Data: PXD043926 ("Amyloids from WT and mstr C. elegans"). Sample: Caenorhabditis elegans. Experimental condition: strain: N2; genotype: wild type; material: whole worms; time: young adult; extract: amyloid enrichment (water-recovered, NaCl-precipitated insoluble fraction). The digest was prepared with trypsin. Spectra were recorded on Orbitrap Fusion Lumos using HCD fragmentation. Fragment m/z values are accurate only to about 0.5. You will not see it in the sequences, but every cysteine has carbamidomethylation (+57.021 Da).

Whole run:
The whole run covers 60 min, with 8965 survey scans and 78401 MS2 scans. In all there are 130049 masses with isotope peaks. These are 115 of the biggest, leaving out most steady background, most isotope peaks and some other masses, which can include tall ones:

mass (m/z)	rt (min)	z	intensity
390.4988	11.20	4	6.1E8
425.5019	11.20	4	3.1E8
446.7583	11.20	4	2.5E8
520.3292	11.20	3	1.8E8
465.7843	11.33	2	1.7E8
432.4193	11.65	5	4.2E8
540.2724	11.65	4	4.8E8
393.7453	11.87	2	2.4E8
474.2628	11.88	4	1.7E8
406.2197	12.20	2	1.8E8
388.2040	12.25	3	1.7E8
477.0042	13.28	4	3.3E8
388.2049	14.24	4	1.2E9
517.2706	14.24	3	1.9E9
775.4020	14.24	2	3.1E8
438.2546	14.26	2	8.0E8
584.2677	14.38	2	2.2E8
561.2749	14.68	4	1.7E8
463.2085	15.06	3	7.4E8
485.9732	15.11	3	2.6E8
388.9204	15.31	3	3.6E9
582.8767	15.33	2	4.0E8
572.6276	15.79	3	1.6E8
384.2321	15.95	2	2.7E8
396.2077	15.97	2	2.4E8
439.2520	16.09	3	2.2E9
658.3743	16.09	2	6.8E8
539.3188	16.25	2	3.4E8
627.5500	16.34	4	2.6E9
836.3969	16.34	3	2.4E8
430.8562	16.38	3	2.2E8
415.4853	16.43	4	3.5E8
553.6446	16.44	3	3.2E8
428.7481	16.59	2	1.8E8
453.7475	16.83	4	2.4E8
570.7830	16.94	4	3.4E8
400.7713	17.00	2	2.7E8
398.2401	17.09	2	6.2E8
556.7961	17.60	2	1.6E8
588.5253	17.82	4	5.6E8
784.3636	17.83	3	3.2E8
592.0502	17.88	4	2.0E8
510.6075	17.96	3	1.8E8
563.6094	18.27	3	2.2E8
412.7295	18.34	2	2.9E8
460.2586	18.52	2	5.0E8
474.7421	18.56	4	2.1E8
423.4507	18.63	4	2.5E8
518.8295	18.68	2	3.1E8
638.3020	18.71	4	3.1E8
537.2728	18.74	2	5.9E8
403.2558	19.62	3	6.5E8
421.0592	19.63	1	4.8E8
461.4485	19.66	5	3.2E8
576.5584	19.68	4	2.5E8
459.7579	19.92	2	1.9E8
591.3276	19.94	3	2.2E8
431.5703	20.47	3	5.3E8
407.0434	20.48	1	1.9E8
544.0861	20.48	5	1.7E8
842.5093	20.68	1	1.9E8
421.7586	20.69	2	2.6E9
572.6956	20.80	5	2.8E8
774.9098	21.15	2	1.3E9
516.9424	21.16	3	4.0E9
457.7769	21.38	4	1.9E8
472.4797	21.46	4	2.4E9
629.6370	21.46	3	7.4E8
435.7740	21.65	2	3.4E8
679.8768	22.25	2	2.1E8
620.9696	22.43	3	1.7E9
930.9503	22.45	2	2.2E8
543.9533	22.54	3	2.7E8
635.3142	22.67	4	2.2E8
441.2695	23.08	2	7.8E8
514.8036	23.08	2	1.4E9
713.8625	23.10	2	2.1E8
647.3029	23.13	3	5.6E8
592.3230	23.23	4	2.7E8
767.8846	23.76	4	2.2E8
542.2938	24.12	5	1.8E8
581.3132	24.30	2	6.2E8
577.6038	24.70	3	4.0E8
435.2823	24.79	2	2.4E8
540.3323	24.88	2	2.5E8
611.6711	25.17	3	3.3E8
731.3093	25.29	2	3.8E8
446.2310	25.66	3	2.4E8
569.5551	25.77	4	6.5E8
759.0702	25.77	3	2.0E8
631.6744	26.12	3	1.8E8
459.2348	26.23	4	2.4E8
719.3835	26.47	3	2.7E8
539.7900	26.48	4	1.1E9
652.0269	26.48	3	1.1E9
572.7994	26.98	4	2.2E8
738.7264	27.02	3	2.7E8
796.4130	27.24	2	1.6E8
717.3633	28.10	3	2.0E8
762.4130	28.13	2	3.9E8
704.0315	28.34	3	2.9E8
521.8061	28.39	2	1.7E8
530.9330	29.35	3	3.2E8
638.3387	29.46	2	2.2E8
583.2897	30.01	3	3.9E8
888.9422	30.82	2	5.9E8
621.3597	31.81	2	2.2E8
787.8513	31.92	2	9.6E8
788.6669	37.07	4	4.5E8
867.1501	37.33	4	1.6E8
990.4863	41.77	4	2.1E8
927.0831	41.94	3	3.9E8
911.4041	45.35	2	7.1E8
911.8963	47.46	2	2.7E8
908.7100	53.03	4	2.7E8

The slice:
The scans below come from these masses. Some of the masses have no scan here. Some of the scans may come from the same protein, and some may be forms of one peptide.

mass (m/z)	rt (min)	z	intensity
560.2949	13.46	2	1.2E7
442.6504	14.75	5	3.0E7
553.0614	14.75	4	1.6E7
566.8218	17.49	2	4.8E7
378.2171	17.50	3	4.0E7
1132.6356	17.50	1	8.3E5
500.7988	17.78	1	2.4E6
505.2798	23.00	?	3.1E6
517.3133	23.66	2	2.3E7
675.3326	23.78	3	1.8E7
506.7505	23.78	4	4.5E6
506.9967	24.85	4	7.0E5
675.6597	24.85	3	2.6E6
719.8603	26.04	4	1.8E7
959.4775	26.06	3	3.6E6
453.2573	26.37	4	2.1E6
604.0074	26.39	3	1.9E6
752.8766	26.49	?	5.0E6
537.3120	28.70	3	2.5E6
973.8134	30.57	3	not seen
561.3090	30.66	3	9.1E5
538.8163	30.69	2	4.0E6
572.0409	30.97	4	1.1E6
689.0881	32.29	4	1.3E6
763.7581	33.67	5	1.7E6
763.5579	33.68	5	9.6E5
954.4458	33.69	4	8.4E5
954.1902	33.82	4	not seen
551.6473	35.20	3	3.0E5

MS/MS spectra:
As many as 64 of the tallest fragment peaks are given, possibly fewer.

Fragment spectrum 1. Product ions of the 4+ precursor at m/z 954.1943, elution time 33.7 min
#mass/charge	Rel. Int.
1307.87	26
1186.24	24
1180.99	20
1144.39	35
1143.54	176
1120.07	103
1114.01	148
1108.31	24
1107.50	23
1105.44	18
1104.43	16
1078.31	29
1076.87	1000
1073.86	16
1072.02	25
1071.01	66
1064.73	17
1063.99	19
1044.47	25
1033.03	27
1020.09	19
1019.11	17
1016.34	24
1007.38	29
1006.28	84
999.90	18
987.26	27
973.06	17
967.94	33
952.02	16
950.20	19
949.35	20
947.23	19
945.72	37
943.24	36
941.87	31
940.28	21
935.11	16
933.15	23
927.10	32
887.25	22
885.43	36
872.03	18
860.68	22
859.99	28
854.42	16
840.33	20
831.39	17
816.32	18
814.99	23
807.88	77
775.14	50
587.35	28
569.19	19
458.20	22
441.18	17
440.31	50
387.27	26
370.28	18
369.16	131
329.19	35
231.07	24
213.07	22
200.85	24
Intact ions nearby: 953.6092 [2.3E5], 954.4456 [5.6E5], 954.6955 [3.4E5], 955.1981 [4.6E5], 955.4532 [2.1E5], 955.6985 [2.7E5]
Matched peaks:
200.85: y3^2+
231.07: a2
369.16: b3-H2O
370.28: b3-H2O M+1
387.27: b3
440.31: b4-H2O
441.18: b4-H2O M+1
458.20: b4
587.35: b5
775.14: y13^2+
859.99: y15^2+
940.28: b9-NH3
1076.87: b20^2+ or y29^3+
1107.50: y19^2+
1114.01: y30-NH3^3+ or y30-H2O^3+
1143.54: y20^2+ or y31^3+
Candidate peptides: {"EEQAEPDGTDEAEKASNMYGIGCEEFLKALTKPR": "very high"}
Protein: Myosin-4 (unc-54, P02566)

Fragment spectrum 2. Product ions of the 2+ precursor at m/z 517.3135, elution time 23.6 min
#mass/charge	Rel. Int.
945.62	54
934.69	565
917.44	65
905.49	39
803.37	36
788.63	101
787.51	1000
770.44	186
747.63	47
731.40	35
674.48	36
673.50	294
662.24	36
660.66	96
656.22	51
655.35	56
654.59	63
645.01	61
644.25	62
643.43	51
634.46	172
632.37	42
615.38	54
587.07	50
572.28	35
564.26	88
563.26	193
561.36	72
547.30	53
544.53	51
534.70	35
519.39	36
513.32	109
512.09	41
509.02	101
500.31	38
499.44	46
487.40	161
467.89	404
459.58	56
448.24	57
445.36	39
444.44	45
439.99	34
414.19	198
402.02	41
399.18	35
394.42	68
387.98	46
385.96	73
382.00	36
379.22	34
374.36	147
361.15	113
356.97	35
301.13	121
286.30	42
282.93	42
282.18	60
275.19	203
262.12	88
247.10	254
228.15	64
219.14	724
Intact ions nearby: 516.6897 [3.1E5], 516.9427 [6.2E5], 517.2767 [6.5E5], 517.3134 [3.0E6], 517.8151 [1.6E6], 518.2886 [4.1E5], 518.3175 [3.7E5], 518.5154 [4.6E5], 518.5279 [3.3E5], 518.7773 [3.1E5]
Matched peaks:
219.14: a2
247.10: b2
275.19: y2
361.15: b3
374.36: y3
467.89: y7^2+
487.40: y4
547.30: b4
643.43: b5-NH3
673.50: y5
674.48: y5 M+1
770.44: y6-NH3
787.51: y6
788.63: y6 M+1
934.69: y7
Candidate peptides: {"VFNWLVKK": "very high"}
Protein: Myosin-4 (unc-54, P02566)

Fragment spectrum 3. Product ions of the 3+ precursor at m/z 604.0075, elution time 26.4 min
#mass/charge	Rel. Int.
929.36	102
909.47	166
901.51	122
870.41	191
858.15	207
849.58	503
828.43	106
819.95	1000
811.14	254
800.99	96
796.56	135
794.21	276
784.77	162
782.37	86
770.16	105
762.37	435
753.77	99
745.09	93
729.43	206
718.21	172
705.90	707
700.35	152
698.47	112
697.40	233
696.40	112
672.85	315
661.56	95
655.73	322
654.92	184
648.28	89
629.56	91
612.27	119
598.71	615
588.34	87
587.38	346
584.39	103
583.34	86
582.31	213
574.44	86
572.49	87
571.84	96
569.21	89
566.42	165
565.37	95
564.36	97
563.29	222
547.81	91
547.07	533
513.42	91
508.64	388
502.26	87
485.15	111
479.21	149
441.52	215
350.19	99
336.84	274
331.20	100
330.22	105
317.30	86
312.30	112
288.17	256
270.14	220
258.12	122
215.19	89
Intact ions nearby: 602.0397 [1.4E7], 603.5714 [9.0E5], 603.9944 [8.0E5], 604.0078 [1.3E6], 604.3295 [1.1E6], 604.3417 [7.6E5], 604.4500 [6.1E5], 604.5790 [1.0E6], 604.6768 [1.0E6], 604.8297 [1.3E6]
Matched peaks:
270.14: b3-H2O
288.17: b3
317.30: y3
502.26: b5
508.64: y14^3+
547.07: y15^3+
582.31: y5
583.34: y5 M+1
654.92: y12^2+
697.40: y6
698.47: y6 M+1
705.90: y13^2+
762.37: y14^2+
796.56: y7
819.95: y15^2+
901.51: b9
909.47: y8
Candidate peptides: {"ATDLTLASKLVDQHLGK": "very high"}
Protein: Myosin-4 (unc-54, P02566)

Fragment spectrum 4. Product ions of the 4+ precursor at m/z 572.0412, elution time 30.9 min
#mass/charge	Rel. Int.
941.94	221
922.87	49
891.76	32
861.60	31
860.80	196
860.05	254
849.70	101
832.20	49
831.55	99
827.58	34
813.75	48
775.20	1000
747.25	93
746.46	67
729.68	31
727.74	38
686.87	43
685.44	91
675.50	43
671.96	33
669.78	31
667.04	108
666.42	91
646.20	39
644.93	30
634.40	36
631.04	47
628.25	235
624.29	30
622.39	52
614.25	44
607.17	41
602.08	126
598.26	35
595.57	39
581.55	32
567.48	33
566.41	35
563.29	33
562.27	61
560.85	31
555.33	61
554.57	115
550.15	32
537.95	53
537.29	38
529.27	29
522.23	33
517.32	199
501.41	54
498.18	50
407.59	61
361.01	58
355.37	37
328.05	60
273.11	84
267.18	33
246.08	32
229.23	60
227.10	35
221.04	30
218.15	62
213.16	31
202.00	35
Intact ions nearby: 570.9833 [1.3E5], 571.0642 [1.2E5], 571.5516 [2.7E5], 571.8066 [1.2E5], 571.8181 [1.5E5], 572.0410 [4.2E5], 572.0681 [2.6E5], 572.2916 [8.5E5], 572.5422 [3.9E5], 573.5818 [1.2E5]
Matched peaks:
273.11: b3
501.41: y4
517.32: y13^3+
602.08: y10^2+
624.29: b6
628.25: y16^3+
666.42: y11^2+
685.44: y6
746.46: y12^2+
775.20: y13^2+
831.55: y14^2+
860.05: y15^2+
941.94: y16^2+
Candidate peptides: {"ASNMYGIGCEEFLKALTKPR": "very high"}
Protein: Myosin-4 (unc-54, P02566)

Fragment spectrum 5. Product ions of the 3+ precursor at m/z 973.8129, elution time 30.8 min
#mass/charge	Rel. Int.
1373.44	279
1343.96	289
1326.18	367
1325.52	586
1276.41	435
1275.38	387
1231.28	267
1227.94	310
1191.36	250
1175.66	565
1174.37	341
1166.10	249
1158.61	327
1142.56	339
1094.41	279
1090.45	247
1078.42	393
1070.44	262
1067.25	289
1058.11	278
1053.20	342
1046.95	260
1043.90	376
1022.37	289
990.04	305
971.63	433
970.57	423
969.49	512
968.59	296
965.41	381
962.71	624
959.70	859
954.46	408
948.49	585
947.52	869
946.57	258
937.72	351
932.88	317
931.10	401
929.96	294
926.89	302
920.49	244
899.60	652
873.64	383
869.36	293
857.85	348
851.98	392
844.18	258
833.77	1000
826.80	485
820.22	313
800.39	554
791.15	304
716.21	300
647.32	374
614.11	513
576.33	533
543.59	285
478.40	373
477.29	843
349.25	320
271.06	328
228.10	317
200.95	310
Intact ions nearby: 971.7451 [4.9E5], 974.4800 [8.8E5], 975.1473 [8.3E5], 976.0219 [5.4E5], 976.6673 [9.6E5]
Matched peaks:
228.10: b2
349.25: y3
477.29: y5
576.33: y6
647.32: y7
800.39: b7
873.64: b15^2+
899.60: b8
937.72: b16^2+
947.52: y9
948.49: y9 M+1
968.59: b9-H2O
1043.90: b18^2+
Candidate peptides: {"VKVGTEWVSK(+43.01)GQNCEQVNWAVGAMAK": "very low"}
Protein: Myosin-4 (unc-54, P02566), if the peptide is right

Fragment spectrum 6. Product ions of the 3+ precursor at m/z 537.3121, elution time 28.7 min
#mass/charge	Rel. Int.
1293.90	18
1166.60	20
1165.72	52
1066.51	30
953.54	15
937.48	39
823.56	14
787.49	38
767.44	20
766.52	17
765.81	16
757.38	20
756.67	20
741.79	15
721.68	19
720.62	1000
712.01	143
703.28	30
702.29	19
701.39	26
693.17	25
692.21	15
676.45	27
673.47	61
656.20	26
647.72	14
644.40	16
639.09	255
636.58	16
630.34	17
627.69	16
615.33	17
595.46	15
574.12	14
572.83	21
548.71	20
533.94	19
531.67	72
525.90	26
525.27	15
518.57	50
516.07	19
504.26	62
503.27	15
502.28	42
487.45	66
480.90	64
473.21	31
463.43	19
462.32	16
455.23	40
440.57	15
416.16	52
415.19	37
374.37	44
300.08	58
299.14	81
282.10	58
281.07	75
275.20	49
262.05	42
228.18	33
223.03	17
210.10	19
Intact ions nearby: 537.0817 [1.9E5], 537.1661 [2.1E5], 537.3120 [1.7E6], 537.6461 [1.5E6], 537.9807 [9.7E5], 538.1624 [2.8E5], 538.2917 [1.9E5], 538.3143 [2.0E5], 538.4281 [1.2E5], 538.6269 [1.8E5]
Compared with scan 2, the neutral mass is about 576.30 Da heavier. Recurring here: that scan's y2, y3, y4, y5 and y6. Shifted by that mass: scan 2's b3 to 937.48 (b8 here).
Matched peaks:
275.20: y2
374.37: y3
487.45: y4
639.09: y10^2+
673.47: y5
676.45: b6
720.62: y11^2+
787.49: y6
937.48: b8
Candidate peptides: {"GLYSRVFNWLVKK": "very high"}
Protein: Myosin-4 (unc-54, P02566)

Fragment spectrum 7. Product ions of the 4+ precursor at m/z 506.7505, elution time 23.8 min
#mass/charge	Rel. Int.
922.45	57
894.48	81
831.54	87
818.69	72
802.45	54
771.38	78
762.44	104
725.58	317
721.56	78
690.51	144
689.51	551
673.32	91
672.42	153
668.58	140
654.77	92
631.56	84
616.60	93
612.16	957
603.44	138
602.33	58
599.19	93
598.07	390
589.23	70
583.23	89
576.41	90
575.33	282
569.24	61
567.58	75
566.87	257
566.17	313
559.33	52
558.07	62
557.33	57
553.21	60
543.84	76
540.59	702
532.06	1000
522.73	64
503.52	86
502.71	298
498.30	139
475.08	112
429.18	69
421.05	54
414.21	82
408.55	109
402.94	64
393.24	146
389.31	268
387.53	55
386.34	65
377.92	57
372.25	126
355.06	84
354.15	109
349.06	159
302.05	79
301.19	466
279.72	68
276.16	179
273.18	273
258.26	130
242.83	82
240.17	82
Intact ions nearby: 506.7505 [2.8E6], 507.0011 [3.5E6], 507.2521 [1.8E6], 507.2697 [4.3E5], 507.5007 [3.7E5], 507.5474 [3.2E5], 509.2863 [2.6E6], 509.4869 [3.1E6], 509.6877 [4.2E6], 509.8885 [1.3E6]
Matched peaks:
273.18: a2
276.16: y2
301.19: b2
372.25: b3
389.31: y3
393.24: b7^2+
408.55: b10^3+
429.18: b4
475.08: b8^2+
532.06: b9^2+
557.33: y4-H2O
575.33: y4
576.41: y4 M+1
612.16: b10^2+
668.58: b11^2+
672.42: y5-NH3
689.51: y5
690.51: y5 M+1
725.58: b12^2+
802.45: y6
Candidate peptides: {"HYAGTVRYNCLNWLEK": "very high"}
Protein: Myosin-4 (unc-54, P02566) (or a close relative)

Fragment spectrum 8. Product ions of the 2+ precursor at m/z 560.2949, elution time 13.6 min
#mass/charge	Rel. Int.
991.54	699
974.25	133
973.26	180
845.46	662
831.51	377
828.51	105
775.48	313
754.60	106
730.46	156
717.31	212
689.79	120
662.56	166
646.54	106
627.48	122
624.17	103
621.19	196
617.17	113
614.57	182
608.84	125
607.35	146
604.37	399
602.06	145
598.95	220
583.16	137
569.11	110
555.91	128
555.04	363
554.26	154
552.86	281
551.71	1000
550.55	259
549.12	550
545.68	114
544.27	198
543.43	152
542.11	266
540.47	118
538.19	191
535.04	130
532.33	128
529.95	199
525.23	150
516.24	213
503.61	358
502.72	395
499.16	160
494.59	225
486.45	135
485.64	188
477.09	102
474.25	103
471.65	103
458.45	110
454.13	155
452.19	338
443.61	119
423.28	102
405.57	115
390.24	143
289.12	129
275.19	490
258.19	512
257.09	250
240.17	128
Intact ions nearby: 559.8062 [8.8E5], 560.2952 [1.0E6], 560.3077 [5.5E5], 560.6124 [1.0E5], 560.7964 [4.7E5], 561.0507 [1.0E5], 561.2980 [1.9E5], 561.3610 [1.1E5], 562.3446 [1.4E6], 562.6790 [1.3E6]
Matched peaks:
258.19: y2-NH3
275.19: y2
289.12: b2
390.24: y3
516.24: b4
551.71: prec-H2O^2+
604.37: y5
717.31: y6
730.46: b6
831.51: y7
845.46: b7
991.54: y8
Candidate peptides: {"KCNLTLDQK": "very high"}
Protein: Myosin-4 (unc-54, P02566) (or a close relative)

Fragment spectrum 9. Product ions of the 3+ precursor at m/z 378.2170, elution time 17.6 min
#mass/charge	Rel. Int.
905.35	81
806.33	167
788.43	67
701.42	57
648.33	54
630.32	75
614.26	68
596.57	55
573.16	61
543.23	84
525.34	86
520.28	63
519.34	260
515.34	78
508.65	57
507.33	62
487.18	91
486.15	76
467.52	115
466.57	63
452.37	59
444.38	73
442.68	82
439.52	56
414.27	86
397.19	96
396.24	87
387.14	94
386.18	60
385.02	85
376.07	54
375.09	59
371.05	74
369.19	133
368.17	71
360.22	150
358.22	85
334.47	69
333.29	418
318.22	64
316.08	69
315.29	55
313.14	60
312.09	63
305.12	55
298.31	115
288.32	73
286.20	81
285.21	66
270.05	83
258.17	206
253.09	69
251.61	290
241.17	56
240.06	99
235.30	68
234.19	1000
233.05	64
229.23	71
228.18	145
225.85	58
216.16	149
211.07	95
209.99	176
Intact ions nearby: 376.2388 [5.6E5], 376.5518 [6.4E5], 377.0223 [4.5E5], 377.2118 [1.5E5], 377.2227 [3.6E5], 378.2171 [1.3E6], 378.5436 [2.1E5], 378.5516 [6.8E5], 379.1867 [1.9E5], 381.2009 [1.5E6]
Matched peaks:
216.16: y2-H2O
228.18: b2
234.19: y2
315.29: y3-H2O
333.29: y3
519.34: y4
520.28: y4 M+1
630.32: y5-H2O
648.33: y5
788.43: y7-H2O
806.33: y7
Candidate peptides: {"VKVGTEWVSK": "very high"}
Protein: Myosin-4 (unc-54, P02566) (or a close relative)

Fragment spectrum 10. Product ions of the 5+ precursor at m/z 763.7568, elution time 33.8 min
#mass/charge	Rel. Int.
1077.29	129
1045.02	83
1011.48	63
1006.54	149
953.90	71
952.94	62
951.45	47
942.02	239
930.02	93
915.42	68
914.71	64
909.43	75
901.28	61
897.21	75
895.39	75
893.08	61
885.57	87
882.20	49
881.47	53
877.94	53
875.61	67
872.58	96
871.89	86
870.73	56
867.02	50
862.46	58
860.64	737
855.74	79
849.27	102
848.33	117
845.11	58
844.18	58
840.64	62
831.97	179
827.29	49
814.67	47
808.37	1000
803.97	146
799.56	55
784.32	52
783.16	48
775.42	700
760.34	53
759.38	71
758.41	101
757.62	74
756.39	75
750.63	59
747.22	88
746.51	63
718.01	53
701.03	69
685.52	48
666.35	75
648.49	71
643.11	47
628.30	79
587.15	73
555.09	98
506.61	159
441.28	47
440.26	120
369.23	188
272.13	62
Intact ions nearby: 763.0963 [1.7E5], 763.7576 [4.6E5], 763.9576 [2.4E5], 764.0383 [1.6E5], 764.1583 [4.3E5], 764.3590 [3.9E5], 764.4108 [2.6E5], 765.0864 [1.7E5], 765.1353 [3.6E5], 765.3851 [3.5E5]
Matched peaks: none made
Candidate peptides: unidentified

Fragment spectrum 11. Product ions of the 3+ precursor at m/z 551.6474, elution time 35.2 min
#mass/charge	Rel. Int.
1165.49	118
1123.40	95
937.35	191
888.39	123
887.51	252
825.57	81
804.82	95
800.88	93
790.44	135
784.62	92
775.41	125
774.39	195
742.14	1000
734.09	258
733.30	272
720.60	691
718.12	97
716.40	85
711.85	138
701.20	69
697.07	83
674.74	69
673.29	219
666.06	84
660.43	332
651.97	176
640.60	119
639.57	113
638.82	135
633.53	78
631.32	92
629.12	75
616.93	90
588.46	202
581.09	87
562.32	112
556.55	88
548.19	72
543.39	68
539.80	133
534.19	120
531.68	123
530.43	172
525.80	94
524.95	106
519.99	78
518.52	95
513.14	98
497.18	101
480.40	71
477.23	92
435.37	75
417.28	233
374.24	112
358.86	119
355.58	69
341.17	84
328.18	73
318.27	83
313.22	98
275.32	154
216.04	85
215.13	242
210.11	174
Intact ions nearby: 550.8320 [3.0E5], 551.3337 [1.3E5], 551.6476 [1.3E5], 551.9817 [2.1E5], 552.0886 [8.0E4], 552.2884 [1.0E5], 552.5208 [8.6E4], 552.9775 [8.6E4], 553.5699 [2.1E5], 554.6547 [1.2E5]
Compared with scan 6, the neutral mass is about 43.01 Da heavier. Shared peaks include scan 6's b8. Moved by the same mass, divided by the ion's charge: that scan's y2 to 318.27, y3 to 417.28, y4 to 530.43, y5 to 716.40, y10^2+ to 660.43.
Matched peaks:
318.27: y2
358.86: y5^2+
417.28: y3
480.40: y7-H2O^2+
530.43: y4
562.32: b9^2+
616.93: y9^2+
660.43: y10^2+
716.40: y5
742.14: y11^2+
937.35: b8
1123.40: b9
Candidate peptides: {"GLYSRVFNWLVK(+43.01)K": "moderate", "GLYSRVFNWLVKK(+43.01)": "very low"}
These differ only in where the modification sits.
Protein: Myosin-4 (unc-54, P02566)

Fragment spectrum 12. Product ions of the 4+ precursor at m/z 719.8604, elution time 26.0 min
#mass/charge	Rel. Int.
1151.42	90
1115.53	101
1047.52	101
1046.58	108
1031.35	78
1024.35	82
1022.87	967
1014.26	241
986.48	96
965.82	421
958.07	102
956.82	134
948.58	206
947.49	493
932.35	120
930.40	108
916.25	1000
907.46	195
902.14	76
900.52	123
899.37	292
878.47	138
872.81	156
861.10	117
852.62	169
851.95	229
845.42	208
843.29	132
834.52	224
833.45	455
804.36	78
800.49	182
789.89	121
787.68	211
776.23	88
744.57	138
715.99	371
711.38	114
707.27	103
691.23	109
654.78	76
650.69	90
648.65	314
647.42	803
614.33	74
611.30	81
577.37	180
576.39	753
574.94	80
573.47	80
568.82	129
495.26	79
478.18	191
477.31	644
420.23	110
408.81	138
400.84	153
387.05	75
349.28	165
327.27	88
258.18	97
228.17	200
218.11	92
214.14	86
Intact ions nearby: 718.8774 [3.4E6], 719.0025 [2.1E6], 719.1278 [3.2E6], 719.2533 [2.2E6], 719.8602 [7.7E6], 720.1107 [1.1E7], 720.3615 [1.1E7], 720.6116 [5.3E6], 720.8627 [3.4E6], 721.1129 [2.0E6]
Matched peaks:
218.11: y2
228.17: b2
327.27: b3
349.28: y3
400.84: b7^2+
420.23: y4
477.31: y5
478.18: y5 M+1
576.39: y6
577.37: y6 M+1
614.33: b6
647.42: y7
650.69: b12^2+
787.68: b14^2+
800.49: b7
833.45: y8
834.52: y8 M+1
851.95: b15^2+
916.25: b16^2+
947.49: y9
948.58: y9 M+1
965.82: b17^2+
986.48: b9
1022.87: b18^2+
1046.58: y10
1115.53: b19^2+
1151.42: b20^2+
Candidate peptides: {"VKVGTEWVSKGQNCEQVNWAVGAMAK": "very high"}
Protein: Myosin-4 (unc-54, P02566)

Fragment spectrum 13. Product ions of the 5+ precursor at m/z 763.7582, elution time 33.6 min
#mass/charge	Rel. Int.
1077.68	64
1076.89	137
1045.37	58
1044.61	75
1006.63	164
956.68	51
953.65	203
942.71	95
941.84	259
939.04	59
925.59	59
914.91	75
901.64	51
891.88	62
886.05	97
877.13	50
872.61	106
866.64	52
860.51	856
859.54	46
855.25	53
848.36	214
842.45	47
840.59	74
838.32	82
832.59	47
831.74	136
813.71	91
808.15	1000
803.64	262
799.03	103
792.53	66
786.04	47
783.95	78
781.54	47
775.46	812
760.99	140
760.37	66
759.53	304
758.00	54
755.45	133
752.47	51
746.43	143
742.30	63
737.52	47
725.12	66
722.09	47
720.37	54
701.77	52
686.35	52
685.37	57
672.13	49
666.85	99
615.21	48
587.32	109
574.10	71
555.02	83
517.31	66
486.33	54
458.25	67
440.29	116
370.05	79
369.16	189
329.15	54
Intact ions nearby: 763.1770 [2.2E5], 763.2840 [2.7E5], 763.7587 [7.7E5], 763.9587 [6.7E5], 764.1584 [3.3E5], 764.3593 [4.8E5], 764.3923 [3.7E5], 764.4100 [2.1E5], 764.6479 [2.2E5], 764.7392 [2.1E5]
Matched peaks:
369.16: b3-H2O
440.29: b4-H2O
458.25: b4
587.32: b5
685.37: y6
746.43: y12^2+
813.71: y7
831.74: y14^2+
838.32: b8-H2O
848.36: y22^3+
901.64: b17^2+
941.84: y16^2+
1076.89: b20^2+ or y29^3+
Candidate peptides: {"EEQAEPDGTDEAEKASNMYGIGCEEFLKALTKPR isolated at M+1": "high"}
Protein: Myosin-4 (unc-54, P02566)

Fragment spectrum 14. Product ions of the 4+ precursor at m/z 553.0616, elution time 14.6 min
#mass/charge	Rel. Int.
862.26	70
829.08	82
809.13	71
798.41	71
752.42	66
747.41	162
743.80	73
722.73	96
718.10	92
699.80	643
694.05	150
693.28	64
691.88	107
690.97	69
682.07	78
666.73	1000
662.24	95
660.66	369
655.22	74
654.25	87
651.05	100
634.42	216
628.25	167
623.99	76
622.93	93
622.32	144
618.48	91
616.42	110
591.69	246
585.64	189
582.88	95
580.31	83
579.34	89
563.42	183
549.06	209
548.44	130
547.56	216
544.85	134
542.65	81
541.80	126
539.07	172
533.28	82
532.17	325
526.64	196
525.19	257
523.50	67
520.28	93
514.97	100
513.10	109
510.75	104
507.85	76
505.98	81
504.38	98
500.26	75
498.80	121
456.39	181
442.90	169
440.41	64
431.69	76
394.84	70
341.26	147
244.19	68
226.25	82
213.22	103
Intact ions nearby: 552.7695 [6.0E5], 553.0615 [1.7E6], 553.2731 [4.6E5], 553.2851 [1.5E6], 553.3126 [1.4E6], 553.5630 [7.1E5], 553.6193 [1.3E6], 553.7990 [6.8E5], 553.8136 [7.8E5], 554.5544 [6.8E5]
Matched peaks:
213.22: b2
244.19: y2
341.26: y3
394.84: y10^3+
440.41: y11^3+
456.39: b4
514.97: b9^2+
563.42: b10^2+
591.69: y10^2+
666.73: y17^3+
694.05: b12^2+
699.80: y18^3+
752.42: y13^2+
809.13: y14^2+
Candidate peptides: {"LVDQHLGKHPNFEKPKPPK": "very high"}
Protein: Myosin-4 (unc-54, P02566)

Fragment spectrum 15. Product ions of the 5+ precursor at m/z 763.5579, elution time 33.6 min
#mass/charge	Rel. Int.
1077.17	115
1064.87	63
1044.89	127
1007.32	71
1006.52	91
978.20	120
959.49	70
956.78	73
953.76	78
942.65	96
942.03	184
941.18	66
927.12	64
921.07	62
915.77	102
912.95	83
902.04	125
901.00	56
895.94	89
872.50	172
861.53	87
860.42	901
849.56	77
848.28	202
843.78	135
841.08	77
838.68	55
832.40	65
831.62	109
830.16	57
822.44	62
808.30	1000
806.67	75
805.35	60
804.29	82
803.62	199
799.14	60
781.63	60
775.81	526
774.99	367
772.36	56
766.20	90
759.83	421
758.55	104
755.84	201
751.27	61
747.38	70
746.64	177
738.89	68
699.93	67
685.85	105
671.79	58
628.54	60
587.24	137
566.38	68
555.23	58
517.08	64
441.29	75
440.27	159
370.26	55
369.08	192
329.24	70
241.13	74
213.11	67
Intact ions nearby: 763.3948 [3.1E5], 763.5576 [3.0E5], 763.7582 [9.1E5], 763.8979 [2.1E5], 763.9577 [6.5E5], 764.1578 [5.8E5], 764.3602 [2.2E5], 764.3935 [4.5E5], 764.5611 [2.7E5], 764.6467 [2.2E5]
The same neutral mass as scan 1, at another charge and at about the same time. The peaks in common include that scan's b5, y13^2+ and y15^2+.
Matched peaks:
241.13: b2-H2O
369.08: b3-H2O
370.26: b3-H2O M+1
440.27: b4-H2O
587.24: b5
746.64: y12^2+
759.83: prec-H2O^5+
774.99: y13^2+
831.62: y14^2+
848.28: y22^3+
860.42: y15^2+
1077.17: b20^2+
Candidate peptides: {"EEQAEPDGTDEAEKASNMYGIGCEEFLKALTKPR": "high"}
Protein: Myosin-4 (unc-54, P02566)

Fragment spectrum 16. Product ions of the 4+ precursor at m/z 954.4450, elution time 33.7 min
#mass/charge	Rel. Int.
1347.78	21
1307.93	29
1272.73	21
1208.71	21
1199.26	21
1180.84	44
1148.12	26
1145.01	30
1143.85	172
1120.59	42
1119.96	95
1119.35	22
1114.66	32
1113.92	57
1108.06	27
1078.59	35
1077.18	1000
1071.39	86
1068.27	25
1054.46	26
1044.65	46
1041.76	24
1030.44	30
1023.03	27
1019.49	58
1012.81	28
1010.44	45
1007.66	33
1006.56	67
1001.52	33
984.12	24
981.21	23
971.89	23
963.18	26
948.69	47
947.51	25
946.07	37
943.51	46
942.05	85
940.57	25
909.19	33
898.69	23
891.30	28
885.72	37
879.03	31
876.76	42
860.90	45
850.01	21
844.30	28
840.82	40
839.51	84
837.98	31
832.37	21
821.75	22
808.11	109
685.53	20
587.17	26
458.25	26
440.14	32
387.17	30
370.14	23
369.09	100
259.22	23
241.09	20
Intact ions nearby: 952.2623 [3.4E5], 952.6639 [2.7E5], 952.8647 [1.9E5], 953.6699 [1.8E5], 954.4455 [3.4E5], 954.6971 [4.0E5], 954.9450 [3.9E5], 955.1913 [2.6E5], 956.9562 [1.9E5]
Matched peaks:
241.09: b2-H2O
259.22: b2
369.09: b3-H2O
387.17: b3
440.14: b4-H2O
458.25: b4
587.17: b5
685.53: y6
839.51: b8-NH3
1054.46: b10-H2O
1077.18: y29^3+ or b20^2+
1108.06: y19^2+
1119.96: y30^3+
1143.85: y20^2+ or y31^3+
Candidate peptides: {"EEQAEPDGTDEAEKASN(+0.98)MYGIGCEEFLKALTKPR": "very low"}
Protein: Myosin-4 (unc-54, P02566), if the peptide is right

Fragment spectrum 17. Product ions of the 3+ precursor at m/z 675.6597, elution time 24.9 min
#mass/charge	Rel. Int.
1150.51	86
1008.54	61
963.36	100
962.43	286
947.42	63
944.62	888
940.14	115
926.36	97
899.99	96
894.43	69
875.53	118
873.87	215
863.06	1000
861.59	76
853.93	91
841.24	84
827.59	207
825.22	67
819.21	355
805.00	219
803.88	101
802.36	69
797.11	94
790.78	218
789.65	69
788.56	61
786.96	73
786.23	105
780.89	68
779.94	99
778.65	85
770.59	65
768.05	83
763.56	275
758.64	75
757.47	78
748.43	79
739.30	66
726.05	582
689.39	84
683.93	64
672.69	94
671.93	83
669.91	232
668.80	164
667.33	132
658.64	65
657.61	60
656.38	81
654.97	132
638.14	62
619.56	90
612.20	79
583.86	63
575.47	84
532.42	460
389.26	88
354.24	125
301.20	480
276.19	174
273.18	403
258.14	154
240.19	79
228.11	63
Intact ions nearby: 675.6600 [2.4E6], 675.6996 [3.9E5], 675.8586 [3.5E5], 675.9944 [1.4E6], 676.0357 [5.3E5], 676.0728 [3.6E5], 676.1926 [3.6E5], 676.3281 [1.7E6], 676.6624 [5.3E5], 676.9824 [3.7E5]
Against scan 7, this peptide measures about 0.98 Da heavier. Recurring here: that scan's b9^2+, b11^2+, b12^2+, y2, y3, y4, y5 and y6.
Matched peaks:
258.14: y2-H2O
273.18: a2
276.19: y2
301.20: b2
354.24: b3-H2O
389.26: y3
532.42: b9^2+
575.47: y4
668.80: b11^2+
669.91: prec-H2O^3+
689.39: y5
726.05: b12^2+
748.43: y11^2+
757.47: a7
802.36: y6
819.21: b13^2+
827.59: y13^2+
863.06: y14^2+
875.53: b14^2+
940.14: b15^2+
944.62: y15^2+
962.43: y7
963.36: y7 M+1
Candidate peptides: {"HYAGTVRYN(+0.98)CLNWLEK": "high"}
Protein: Myosin-4 (unc-54, P02566) (or a close relative)

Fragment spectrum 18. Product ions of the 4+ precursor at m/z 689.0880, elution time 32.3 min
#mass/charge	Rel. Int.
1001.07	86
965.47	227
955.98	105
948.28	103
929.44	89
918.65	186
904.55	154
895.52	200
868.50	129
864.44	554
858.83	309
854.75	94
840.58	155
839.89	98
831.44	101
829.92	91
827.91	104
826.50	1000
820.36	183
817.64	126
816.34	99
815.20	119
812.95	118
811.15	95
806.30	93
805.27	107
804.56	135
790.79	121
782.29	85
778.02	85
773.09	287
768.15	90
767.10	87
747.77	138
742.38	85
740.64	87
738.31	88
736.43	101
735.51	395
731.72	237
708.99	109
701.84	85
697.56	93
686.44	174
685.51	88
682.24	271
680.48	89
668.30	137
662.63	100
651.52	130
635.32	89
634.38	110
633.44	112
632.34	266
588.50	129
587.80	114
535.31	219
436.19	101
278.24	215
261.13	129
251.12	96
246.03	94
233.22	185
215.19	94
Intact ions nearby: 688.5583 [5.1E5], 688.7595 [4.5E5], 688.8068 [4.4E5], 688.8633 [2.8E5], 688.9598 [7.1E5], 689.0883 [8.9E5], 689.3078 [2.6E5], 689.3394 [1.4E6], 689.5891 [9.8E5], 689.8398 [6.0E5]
Matched peaks:
251.12: a2
261.13: b2-H2O or y2-NH3
278.24: y2
436.19: y4
535.31: y5
587.80: y11^2+
735.51: y7
736.43: y7 M+1
864.44: y22^3+
965.47: b7
Candidate peptides: {"YN(+0.98)CLNWLEKNKDPLNDTVVSAMK": "very low", "YNCLN(+0.98)WLEKNKDPLNDTVVSAMK": "very low", "YNCLNWLEKNKDPLN(+0.98)DTVVSAMK": "very low", "YNCLNWLEKN(+0.98)KDPLNDTVVSAMK": "very low"}
These differ only in where the modification sits.
Protein: Myosin-4 (unc-54, P02566)

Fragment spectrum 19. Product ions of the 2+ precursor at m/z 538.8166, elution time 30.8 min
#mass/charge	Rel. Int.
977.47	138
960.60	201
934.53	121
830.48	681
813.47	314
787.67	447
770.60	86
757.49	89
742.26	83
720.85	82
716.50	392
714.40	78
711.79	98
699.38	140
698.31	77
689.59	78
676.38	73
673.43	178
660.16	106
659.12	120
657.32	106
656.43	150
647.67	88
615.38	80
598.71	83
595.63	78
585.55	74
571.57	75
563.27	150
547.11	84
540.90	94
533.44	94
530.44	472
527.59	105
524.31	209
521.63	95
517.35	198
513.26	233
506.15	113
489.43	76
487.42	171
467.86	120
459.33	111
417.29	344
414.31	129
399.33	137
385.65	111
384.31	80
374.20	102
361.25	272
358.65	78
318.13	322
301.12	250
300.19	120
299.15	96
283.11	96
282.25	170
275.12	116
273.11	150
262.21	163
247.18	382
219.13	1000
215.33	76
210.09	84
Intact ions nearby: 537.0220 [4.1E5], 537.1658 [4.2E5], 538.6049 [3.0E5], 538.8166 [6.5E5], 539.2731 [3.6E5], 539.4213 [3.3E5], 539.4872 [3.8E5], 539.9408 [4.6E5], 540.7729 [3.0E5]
Against scan 2, this peptide measures about 43.01 Da heavier. Shared peaks include that scan's b2 and b3. Shifted by that mass: scan 2's y2 to 318.13, y3 to 417.29, y5 to 716.50, y6 to 830.48, y7 to 977.47.
Matched peaks:
219.13: a2
247.18: b2
300.19: y2-H2O
318.13: y2
358.65: y5^2+
361.25: b3
399.33: y3-H2O
417.29: y3
489.43: y7^2+
716.50: y5
813.47: y6-NH3
830.48: y6
977.47: y7
Candidate peptides: {"VFNWLVK(+43.01)K": "high"}
Protein: Myosin-4 (unc-54, P02566)

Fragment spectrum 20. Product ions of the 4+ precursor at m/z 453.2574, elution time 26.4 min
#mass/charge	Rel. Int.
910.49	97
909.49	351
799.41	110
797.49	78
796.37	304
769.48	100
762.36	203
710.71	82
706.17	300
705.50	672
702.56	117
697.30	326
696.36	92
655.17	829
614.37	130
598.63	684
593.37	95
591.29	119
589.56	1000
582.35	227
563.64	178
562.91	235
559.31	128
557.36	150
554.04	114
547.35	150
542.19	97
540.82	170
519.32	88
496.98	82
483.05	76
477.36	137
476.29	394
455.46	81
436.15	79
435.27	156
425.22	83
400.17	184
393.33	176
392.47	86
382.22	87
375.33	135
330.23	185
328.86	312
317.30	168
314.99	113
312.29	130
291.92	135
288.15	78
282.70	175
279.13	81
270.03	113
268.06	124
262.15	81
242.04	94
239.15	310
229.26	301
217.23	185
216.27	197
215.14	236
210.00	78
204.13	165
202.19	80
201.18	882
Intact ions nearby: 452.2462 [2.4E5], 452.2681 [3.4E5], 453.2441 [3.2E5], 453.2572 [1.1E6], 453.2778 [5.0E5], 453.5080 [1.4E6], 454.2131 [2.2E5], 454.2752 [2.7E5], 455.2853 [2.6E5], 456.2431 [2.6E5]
Same neutral mass as scan 3, at another charge and at about the same time. Recurring here: that scan's b3, y3, y5, y6, y7, y8, y12^2+ and y13^2+.
Matched peaks:
204.13: y2
270.03: b3-H2O
288.15: b3
317.30: y3
455.46: y8^2+
519.32: y9^2+
557.36: b11^2+
562.91: y10^2+
582.35: y5
598.63: y11^2+
655.17: y12^2+
697.30: y6
705.50: y13^2+
796.37: y7
797.49: y7 M+1
909.49: y8
910.49: y8 M+1
Candidate peptides: {"ATDLTLASKLVDQHLGK": "very high"}
Protein: Myosin-4 (unc-54, P02566)

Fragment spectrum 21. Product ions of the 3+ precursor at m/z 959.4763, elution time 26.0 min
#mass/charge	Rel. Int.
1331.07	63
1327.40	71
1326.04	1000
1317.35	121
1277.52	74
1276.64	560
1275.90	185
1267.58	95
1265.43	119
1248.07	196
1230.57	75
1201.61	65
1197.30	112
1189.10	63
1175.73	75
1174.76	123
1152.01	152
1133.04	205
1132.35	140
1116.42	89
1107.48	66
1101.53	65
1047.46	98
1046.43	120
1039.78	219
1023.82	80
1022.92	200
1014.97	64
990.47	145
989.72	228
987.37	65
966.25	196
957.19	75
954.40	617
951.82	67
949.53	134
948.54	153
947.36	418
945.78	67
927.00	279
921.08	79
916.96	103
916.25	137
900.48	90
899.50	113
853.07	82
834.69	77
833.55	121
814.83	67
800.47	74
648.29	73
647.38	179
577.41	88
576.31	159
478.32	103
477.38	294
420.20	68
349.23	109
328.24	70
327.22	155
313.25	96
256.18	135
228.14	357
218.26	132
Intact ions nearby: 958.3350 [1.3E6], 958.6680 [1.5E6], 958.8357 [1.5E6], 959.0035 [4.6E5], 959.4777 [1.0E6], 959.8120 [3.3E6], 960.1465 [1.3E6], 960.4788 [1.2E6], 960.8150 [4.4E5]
Same neutral mass as scan 12, at another charge and at about the same time. Recurring here: that scan's y3, y4, y5, y6, y7, y8, y9 and y10.
Matched peaks:
218.26: y2
228.14: b2
327.22: b3
349.23: y3
420.20: y4
477.38: y5
478.32: y5 M+1
576.31: y6
647.38: y7
648.29: y7 M+1
800.47: b7
833.55: y8
834.69: y8 M+1
899.50: b8
916.25: b16^2+
947.36: y9
948.54: y9 M+1
989.72: y18^2+
1022.92: b18^2+
1046.43: y10
1047.46: y10 M+1
1132.35: y20^2+
1275.90: y23^2+
Candidate peptides: {"VKVGTEWVSKGQNCEQVNWAVGAMAK": "very high"}
Protein: Myosin-4 (unc-54, P02566)

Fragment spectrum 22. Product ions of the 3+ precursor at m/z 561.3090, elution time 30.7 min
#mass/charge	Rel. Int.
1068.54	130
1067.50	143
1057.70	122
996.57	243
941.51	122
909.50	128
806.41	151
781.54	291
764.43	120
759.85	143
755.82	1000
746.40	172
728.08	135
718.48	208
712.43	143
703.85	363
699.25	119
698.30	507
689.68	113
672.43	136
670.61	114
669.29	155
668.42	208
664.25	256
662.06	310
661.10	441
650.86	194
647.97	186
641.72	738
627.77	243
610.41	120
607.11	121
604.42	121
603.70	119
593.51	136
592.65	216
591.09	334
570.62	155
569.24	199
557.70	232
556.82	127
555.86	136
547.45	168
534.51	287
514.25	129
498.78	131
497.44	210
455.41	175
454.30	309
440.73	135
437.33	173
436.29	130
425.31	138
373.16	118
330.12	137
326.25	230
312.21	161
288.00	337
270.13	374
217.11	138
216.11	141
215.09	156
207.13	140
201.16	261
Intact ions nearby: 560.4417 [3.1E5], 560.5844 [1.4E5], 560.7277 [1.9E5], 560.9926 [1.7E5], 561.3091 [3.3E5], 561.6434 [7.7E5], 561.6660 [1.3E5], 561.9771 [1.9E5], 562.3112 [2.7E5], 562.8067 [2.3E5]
Relative to scan 20, the neutral mass is about 128.10 Da lighter. The peaks in common include that scan's b11^2+. Moved by the same mass, divided by the ion's charge: that scan's y5 to 454.30 (y4 here), y6 to 569.24 (y5 here), y7 to 668.42 (y6 here), y8 to 781.54 (y7 here), y11^2+ to 534.51 (y10^2+ here).
Matched peaks:
270.13: b3-H2O
326.25: y3
436.29: y4-H2O
454.30: y4
534.51: y10^2+
557.70: b11^2+
569.24: y5
591.09: y11^2+
641.72: y12^2+
668.42: y6
698.30: y13^2+
755.82: y14^2+
764.43: y7-NH3
781.54: y7
909.50: y8
996.57: y9
Candidate peptides: {"ATDLTLASKLVDQHLG": "very high"}
Protein: Myosin-4 (unc-54, P02566)

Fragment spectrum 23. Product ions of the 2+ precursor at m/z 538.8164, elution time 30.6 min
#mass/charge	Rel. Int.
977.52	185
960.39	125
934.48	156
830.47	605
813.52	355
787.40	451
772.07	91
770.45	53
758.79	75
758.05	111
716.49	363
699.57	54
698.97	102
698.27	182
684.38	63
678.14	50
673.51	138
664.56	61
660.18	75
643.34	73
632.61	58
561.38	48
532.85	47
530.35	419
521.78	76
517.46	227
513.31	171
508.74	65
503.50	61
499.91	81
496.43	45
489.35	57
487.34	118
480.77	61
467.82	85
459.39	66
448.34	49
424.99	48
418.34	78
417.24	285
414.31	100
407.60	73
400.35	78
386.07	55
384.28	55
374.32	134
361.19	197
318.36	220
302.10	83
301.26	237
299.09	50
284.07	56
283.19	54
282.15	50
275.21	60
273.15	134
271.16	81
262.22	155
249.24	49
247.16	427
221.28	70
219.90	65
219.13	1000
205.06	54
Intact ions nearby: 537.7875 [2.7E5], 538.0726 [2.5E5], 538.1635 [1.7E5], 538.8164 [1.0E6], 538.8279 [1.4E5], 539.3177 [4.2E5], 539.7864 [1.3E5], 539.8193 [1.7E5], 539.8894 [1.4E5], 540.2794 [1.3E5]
Same precursor as scan 19 and at about the same time. Shared peaks include scan 19's b2, b3, y2, y3, y5, y6, y7 and y7^2+.
Matched peaks:
219.13: a2
247.16: b2
301.26: y2-NH3
318.36: y2
361.19: b3
417.24: y3
418.34: y3 M+1
489.35: y7^2+
513.31: y4-NH3
530.35: y4
643.34: b5-NH3
716.49: y5
830.47: y6
977.52: y7
Candidate peptides: {"VFNWLVK(+43.01)K": "moderate", "VFNWLVKK(+43.01)": "very low"}
These differ only in where the modification sits.
Protein: Myosin-4 (unc-54, P02566)

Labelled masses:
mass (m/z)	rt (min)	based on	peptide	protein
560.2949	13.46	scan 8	KCNLTLDQK	unc-54 (or a close relative)
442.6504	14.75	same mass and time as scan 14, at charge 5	LVDQHLGKHPNFEKPKPPK	unc-54
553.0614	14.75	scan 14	LVDQHLGKHPNFEKPKPPK	unc-54
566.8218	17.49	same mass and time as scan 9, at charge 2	VKVGTEWVSK	unc-54 (or a close relative)
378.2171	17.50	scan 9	VKVGTEWVSK	unc-54 (or a close relative)
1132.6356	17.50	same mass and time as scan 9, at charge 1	VKVGTEWVSK	unc-54 (or a close relative)
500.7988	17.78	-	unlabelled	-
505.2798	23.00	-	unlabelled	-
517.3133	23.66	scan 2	VFNWLVKK	unc-54
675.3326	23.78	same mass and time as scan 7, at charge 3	HYAGTVRYNCLNWLEK	unc-54 (or a close relative)
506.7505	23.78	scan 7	HYAGTVRYNCLNWLEK	unc-54 (or a close relative)
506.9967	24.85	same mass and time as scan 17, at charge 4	HYAGTVRYN(+0.98)CLNWLEK	unc-54 (or a close relative)
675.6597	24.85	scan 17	HYAGTVRYN(+0.98)CLNWLEK	unc-54 (or a close relative)
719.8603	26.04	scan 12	VKVGTEWVSKGQNCEQVNWAVGAMAK	unc-54
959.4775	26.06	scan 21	VKVGTEWVSKGQNCEQVNWAVGAMAK	unc-54
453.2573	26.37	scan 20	ATDLTLASKLVDQHLGK	unc-54
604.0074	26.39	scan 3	ATDLTLASKLVDQHLGK	unc-54
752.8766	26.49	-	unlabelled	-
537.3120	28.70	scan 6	GLYSRVFNWLVKK	unc-54
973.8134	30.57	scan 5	VKVGTEWVSK(+43.01)GQNCEQVNWAVGAMAK (only a guess)	unc-54, if the peptide is right
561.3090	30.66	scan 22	ATDLTLASKLVDQHLG	unc-54
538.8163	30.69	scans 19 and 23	VFNWLVK(+43.01)K	unc-54
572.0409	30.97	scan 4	ASNMYGIGCEEFLKALTKPR	unc-54
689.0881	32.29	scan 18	YN(+0.98)CLNWLEKNKDPLNDTVVSAMK (site uncertain)	unc-54
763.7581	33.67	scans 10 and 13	EEQAEPDGTDEAEKASNMYGIGCEEFLKALTKPR isolated at M+1	unc-54
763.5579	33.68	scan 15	EEQAEPDGTDEAEKASNMYGIGCEEFLKALTKPR	unc-54
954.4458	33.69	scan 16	EEQAEPDGTDEAEKASN(+0.98)MYGIGCEEFLKALTKPR (only a guess)	unc-54, if the peptide is right
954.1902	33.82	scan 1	EEQAEPDGTDEAEKASNMYGIGCEEFLKALTKPR	unc-54
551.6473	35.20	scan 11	GLYSRVFNWLVK(+43.01)K (site uncertain)	unc-54

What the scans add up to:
- Scans 1, 2, 3, 4, 6, 7, 8, 9, 11, 12, 13, 14, 15, 17, 18, 19, 20, 21, 22 and 23: 12 peptides of Myosin-4 (unc-54, P02566). These scans cover residues 368-448, 542-569 and 581-610 of its 1963 residues. 3 of the peptides could also come from a close relative. Scans 5 and 16 may belong here too.